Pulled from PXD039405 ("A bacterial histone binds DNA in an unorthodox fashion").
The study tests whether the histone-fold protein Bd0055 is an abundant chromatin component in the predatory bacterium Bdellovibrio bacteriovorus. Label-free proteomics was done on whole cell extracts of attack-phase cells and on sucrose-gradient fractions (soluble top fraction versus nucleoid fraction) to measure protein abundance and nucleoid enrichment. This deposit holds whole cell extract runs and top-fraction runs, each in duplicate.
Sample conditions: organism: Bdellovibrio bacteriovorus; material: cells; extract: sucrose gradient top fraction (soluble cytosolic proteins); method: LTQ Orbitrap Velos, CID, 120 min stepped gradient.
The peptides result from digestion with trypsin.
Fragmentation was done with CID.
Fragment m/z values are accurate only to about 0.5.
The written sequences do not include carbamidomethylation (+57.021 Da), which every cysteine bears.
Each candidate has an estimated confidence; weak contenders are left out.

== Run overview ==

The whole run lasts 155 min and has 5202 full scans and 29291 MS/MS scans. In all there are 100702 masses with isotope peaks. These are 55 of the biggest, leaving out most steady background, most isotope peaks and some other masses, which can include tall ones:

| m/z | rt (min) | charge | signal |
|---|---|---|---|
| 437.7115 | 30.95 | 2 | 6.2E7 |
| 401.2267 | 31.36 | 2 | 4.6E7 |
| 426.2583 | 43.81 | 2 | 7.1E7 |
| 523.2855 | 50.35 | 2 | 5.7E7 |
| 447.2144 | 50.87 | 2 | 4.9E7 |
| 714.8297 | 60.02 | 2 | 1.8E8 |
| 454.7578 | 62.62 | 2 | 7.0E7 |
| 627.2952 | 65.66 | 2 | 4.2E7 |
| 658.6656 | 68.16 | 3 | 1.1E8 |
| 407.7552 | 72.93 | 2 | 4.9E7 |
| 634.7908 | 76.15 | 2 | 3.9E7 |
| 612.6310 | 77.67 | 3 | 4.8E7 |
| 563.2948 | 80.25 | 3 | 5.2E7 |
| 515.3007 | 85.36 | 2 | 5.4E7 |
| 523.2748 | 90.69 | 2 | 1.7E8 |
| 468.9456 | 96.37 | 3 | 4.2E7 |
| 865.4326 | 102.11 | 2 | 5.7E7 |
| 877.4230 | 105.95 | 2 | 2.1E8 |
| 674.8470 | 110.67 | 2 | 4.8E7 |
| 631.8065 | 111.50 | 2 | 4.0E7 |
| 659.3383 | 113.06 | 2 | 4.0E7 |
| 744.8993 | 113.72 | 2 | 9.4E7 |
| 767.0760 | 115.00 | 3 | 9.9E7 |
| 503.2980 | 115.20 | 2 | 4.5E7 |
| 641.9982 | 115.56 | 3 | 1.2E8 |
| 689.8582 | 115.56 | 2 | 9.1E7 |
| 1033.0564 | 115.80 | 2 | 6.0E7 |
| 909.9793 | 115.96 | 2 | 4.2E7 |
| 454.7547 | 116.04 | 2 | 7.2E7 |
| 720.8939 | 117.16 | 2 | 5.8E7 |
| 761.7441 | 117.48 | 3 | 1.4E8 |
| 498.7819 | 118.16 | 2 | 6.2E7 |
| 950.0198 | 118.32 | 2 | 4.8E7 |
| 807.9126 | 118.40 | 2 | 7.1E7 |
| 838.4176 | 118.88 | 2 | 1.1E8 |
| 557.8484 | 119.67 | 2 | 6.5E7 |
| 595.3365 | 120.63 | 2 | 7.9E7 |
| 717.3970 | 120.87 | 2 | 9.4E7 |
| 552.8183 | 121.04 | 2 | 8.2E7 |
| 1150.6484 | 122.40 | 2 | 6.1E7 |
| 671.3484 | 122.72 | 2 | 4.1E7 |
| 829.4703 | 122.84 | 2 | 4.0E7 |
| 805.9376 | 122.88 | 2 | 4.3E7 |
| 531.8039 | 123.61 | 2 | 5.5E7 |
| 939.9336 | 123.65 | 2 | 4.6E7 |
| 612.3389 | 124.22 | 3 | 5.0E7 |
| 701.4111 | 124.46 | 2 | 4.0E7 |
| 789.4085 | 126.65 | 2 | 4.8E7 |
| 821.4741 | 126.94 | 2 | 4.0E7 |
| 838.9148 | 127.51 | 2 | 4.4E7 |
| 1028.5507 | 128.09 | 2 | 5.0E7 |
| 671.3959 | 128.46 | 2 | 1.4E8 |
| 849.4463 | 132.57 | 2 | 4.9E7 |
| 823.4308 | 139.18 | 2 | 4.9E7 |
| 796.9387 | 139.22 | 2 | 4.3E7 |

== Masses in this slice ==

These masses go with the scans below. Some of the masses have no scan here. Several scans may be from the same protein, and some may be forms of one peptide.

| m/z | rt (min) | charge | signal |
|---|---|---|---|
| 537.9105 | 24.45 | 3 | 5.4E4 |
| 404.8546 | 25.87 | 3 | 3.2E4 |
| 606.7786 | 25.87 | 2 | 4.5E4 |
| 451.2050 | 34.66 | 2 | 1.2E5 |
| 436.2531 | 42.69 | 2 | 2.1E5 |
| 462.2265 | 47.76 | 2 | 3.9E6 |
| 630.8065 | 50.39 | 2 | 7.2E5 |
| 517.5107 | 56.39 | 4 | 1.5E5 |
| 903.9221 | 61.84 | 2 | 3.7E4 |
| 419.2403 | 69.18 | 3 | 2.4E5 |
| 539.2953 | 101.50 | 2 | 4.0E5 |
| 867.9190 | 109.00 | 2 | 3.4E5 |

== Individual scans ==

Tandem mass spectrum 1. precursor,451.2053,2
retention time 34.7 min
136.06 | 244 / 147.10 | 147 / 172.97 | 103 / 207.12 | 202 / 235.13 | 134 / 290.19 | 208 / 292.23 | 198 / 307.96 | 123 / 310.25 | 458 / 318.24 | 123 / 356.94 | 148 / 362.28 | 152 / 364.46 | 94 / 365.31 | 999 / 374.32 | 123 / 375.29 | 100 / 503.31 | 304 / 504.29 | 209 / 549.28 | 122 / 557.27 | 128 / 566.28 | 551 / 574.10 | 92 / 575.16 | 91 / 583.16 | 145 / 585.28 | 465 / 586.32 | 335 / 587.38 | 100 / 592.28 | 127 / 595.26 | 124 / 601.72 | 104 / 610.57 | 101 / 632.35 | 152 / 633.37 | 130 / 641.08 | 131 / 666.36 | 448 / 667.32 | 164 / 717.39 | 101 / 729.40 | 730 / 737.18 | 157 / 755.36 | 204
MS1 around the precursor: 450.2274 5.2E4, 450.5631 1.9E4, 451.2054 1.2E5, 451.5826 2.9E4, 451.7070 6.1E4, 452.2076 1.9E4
Matches:
1. GDYQGAYK | 70%
Peak assignments:
136.06: immonium Y
147.10: y1
172.97: b2
292.23: y2-18
310.25: y2
318.24: b3-18
365.31: y6(2+)
503.31: b5-18
549.28: y5-17
566.28: y5
592.28: b6
729.40: y6
755.36: b7

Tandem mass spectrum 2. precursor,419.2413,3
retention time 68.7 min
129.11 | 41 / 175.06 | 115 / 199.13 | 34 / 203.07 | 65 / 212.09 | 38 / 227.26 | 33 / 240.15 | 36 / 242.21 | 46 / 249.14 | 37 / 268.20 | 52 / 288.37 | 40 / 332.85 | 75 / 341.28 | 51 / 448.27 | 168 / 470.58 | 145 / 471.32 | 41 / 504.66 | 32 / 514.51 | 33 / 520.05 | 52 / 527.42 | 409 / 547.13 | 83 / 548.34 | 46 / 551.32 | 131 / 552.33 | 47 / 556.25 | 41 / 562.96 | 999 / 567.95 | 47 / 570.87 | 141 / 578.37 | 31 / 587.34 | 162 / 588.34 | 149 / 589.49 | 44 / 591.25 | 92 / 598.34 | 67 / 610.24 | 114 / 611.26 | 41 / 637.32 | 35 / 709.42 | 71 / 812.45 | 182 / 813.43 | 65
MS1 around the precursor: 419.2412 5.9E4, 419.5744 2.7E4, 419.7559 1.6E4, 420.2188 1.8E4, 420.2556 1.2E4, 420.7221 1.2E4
Matches:
1. MALKPPAVVSDK | 99%
Peak assignments:
129.11: y1-18
175.06: a2 or y3(2+)
203.07: b2
448.27: y4
470.58: y9(2+)
527.42: y10(2+)
547.13: y5 or b11-17(2+)
562.96: y11(2+)
709.42: b7
812.45: y8
813.43: y8 isotope

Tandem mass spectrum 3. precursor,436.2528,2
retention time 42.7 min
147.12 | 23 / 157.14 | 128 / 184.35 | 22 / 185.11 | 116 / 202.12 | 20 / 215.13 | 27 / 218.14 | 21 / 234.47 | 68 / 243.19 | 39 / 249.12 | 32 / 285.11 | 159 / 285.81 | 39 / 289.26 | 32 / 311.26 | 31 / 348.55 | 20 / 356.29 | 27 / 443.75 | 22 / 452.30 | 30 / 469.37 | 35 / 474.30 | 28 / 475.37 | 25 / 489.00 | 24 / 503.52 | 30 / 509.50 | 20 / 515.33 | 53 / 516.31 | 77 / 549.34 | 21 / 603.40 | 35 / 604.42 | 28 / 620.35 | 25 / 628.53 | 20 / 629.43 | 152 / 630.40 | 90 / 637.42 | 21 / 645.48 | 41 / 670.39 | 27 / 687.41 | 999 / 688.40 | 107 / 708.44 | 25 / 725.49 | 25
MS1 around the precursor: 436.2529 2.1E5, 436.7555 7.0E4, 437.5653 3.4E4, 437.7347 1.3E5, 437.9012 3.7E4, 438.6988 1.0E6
Matches:
1. ALGNLNAAK | 99%
Peak assignments:
147.12: y1
157.14: a2
185.11: b2
218.14: y2
289.26: y3
356.29: b4
452.30: b5-17
469.37: b5
516.31: y5
630.40: y6
637.42: b7-17
670.39: y7-17
687.41: y7
688.40: y7 isotope
708.44: b8-17
725.49: b8

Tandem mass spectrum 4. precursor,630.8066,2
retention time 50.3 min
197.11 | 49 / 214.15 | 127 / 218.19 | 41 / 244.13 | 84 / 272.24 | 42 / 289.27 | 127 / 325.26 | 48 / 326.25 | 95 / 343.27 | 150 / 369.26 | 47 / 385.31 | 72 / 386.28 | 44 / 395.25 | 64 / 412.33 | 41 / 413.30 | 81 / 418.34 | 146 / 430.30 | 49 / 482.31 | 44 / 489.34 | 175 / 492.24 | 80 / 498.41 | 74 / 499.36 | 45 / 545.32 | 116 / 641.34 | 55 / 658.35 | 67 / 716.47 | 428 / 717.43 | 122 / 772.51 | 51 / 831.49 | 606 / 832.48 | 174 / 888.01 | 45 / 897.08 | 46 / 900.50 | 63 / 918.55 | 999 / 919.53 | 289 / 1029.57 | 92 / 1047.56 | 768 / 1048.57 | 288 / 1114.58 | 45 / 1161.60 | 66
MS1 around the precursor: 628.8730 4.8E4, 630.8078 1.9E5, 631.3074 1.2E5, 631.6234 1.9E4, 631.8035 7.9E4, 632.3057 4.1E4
Matches:
1. VNESDINAEAAK | 99%
Peak assignments:
197.11: b2-17
214.15: b2
218.19: y2
272.24: y3-17
289.27: y3
325.26: b3-18
326.25: b3-17
343.27: b3
412.33: b4-18
413.30: b4-17
418.34: y4
430.30: b4
489.34: y5
545.32: b5
641.34: b6-17
658.35: b6
716.47: y7
717.43: y7 isotope
772.51: b7
831.49: y8
832.48: y8 isotope
900.50: y9-18
918.55: y9
919.53: y9 isotope
1029.57: y10-18
1047.56: y10
1048.57: y10 isotope
1114.58: b11
1161.60: y11

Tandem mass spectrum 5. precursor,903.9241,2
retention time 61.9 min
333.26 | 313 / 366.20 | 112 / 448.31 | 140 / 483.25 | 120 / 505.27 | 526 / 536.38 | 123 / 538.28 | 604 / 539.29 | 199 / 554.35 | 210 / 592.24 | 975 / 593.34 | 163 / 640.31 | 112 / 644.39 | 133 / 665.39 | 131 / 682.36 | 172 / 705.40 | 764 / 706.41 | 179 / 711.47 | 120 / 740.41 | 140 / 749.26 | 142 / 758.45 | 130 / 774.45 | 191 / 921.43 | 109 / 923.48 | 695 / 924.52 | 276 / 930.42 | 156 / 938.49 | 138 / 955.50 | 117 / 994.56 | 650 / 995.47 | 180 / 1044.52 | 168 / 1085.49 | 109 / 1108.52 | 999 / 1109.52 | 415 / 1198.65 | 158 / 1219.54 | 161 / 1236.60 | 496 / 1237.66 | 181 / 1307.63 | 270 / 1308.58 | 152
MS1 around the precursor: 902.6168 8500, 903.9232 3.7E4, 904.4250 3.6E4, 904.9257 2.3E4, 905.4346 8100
Matches:
1. LNTGNAQNAAM[+15.9949]LSGDSAR | 99%
Peak assignments:
333.26: y3
448.31: y4
483.25: b5-17
505.27: y5
554.35: b6-17
592.24: y6
593.34: y6 isotope
682.36: b7-17
705.40: y7
706.41: y7 isotope
711.47: y14(2+)
923.48: y9
924.52: y9 isotope
938.49: b10-17
955.50: b10
994.56: y10
995.47: y10 isotope
1085.49: b11-17
1108.52: y11
1109.52: y11 isotope
1198.65: b12-17
1219.54: y12-17
1236.60: y12
1237.66: y12 isotope
1307.63: y13
1308.58: y13 isotope

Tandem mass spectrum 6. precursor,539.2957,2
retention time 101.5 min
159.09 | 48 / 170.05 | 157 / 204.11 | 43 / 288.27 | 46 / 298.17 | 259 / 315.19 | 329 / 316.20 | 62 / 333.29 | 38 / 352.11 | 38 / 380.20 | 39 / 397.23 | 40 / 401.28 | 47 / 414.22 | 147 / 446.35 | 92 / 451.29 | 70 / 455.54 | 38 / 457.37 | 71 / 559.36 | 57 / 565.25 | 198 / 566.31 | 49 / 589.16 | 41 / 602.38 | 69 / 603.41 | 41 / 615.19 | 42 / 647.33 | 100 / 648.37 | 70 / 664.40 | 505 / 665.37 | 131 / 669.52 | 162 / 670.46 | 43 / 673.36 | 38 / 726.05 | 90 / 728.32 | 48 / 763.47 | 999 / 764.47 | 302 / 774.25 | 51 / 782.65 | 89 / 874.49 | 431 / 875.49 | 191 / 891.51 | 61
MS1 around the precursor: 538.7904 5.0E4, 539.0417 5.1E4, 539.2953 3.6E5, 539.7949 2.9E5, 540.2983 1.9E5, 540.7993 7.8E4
Matches:
1. WQVVNYIR | 99%
Peak assignments:
288.27: y2
298.17: b2-17
315.19: b2
397.23: b3-17
414.22: b3
446.35: y7(2+)
451.29: y3
565.25: y4
566.31: y4 isotope
647.33: y5-17
664.40: y5
665.37: y5 isotope
763.47: y6
764.47: y6 isotope
874.49: y7-17
875.49: y7-17 isotope
891.51: y7

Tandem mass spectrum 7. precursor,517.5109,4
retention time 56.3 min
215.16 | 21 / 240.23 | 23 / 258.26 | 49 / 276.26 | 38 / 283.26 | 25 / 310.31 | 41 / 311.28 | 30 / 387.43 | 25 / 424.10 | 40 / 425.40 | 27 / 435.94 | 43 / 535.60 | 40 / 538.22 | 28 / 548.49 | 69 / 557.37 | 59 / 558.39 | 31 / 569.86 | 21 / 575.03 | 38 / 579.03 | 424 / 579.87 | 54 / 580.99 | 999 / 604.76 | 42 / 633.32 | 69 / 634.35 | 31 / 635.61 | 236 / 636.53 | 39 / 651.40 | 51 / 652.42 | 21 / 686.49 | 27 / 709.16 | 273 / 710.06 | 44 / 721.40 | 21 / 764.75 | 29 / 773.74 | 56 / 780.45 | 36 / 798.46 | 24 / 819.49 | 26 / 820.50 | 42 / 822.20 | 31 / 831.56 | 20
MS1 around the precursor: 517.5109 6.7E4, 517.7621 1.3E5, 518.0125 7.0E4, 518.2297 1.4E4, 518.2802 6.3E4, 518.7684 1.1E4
Matches:
1. QGAAPPEFISTHPSDQTRK | 98%
Peak assignments:
579.03: y10(2+)
580.99: y15(3+)
633.32: b7-18
635.61: y11(2+)
651.40: b7
652.42: b7 isotope
709.16: y12(2+)
798.46: b8
831.56: y7

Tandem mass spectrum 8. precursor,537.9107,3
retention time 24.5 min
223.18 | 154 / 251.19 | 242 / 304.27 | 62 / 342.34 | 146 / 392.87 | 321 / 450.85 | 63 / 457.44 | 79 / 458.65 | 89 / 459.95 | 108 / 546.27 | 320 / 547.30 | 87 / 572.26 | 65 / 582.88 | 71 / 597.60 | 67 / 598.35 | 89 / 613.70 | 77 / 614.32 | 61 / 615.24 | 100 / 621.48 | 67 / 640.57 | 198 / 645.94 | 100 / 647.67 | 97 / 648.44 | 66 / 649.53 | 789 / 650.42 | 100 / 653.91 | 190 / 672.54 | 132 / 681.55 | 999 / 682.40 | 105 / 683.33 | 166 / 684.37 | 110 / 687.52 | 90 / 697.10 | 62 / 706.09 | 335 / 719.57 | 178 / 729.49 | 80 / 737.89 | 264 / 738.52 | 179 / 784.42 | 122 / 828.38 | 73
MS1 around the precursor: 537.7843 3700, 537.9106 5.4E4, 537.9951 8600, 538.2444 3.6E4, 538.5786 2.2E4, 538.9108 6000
Matches:
1. HLAM[+15.9949]ETETHQQDR | 99%
Peak assignments:
223.18: a2
251.19: b2
304.27: b3-18
342.34: y5(2+)
392.87: y6(2+)
457.44: y7(2+)
546.27: y4
547.30: y4 isotope
572.26: y9(2+)
598.35: b5
645.94: y10(2+)
672.54: y11-18(2+)
681.55: y11(2+)
683.33: y5
719.57: b12(2+)
737.89: y12(2+)
784.42: y6
828.38: b7

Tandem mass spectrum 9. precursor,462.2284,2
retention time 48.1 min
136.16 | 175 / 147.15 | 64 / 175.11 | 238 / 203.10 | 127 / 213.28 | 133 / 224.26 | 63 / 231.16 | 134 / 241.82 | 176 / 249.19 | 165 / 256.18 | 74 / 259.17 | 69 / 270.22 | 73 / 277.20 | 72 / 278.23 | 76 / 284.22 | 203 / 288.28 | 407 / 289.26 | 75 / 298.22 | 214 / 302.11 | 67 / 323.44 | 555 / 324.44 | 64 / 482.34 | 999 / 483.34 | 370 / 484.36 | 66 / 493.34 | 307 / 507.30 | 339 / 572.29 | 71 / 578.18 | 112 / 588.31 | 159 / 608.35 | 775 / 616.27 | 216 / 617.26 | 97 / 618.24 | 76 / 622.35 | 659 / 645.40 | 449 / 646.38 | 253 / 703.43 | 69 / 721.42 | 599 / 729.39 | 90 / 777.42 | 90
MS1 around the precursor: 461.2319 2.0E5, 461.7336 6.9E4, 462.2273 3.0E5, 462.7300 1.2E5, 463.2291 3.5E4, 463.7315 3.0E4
Matches:
1. DSLTTQMK | 75%
2. DSLTQTMK | 5%
The evidence is split between these peptides.
Peak assignments (best match):
147.15: y1
175.11: a2
203.10: b2
278.23: y2
288.28: a3
298.22: b3-18
507.30: y4
608.35: y5
646.38: b6
703.43: y6-18
721.42: y6
777.42: b7

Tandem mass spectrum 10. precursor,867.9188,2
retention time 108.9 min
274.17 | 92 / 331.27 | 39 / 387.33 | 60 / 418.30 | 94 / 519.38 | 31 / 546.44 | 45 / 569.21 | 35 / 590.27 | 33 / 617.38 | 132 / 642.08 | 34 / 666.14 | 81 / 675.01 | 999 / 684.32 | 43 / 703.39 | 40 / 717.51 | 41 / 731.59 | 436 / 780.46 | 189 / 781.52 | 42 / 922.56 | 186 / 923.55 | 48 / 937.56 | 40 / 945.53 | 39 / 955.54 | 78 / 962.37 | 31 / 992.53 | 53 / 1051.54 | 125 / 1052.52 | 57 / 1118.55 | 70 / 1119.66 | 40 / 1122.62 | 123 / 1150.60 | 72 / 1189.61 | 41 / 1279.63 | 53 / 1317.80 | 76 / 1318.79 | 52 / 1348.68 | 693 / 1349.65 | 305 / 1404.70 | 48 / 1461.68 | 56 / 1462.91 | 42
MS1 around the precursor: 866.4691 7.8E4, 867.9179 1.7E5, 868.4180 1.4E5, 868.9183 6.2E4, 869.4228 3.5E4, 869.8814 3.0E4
Matches:
1. SWLPEAEAAYAQSPSK | 99%
Peak assignments:
274.17: b2
331.27: y3
387.33: b3
418.30: y4
546.44: y5
617.38: y6
666.14: y13-18(2+)
675.01: y13(2+)
684.32: b6
731.59: y14(2+)
780.46: y7
781.52: y7 isotope
922.56: y9
923.55: y9 isotope
937.56: b9-18
955.54: b9
1051.54: y10
1052.52: y10 isotope
1118.55: b10
1119.66: b10 isotope
1122.62: y11
1189.61: b11
1317.80: b12
1318.79: b12 isotope
1348.68: y13
1349.65: y13 isotope
1404.70: b13
1461.68: y14

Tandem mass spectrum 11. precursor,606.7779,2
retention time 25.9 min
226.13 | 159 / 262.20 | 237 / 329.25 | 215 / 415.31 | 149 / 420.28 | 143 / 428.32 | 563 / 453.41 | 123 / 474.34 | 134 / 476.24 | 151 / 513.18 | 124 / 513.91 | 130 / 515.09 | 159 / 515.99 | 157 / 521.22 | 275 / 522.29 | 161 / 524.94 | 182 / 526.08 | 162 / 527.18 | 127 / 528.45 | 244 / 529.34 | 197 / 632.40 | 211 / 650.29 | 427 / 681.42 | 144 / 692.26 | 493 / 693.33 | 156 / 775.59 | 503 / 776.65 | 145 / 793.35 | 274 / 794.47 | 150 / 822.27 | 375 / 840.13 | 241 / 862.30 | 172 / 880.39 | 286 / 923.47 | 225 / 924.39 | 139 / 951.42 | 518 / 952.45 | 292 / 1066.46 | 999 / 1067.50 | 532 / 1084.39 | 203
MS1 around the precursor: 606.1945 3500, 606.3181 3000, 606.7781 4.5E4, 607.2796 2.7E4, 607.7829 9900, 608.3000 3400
Matches:
1. FSRGDETSADK | 99%
Peak assignments:
262.20: y2
420.28: y4 or a4
476.24: b9(2+)
521.22: y5
650.29: y6
692.26: b6
693.33: b6 isotope
793.35: b7
794.47: b7 isotope
822.27: y8
862.30: b8-18
880.39: b8
923.47: a9
951.42: b9
952.45: b9 isotope
1066.46: b10
1067.50: b10 isotope

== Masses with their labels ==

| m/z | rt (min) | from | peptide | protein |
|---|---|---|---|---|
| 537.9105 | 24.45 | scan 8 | HLAM[+15.9949]ETETHQQDR | MCP |
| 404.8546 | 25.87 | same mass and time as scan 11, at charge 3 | FSRGDETSADK | Peptidase M48 domain-containing protein (Q6MLE4) |
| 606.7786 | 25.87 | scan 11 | FSRGDETSADK | Peptidase M48 domain-containing protein (Q6MLE4) |
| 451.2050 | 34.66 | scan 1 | GDYQGAYK (uncertain) | Soluble lytic murein transglycosylase (Q6MJQ8), if the peptide is right |
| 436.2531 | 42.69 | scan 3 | ALGNLNAAK | Soluble lytic murein transglycosylase (Q6MJQ8) |
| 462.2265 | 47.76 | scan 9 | DSLTTQMK (uncertain) | carB, if the peptide is right |
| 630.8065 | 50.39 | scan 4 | VNESDINAEAAK | Peptidase M48 domain-containing protein (Q6MLE4) |
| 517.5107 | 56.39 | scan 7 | QGAAPPEFISTHPSDQTRK | Peptidase M48 domain-containing protein (Q6MLE4) |
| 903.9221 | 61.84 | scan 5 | LNTGNAQNAAM[+15.9949]LSGDSAR | MCP |
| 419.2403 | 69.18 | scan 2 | MALKPPAVVSDK | Cytochrome c domain-containing protein (Q6MML6) |
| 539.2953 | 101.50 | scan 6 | WQVVNYIR | Cytochrome c domain-containing protein (Q6MML6) |
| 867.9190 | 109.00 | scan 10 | SWLPEAEAAYAQSPSK | Peptidase M48 domain-containing protein (Q6MLE4) |

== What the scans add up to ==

- Scans 2 and 6: 2 peptides of Cytochrome c domain-containing protein (Bd1611, Q6MML6). These scans cover residues 134-145 and 178-185 of its 193 residues.
- Scans 4, 7, 10 and 11: 4 peptides of Peptidase M48 domain-containing protein (Bd2068, Q6MLE4). These scans cover residues 37-48, 194-204, 232-250 and 255-270 of its 278 residues.
- Scans 5 and 8: 2 peptides of MCP chemotaxis protein (MCP, Q6MKA3). These scans cover residues 78-90 and 401-418 of its 601 residues.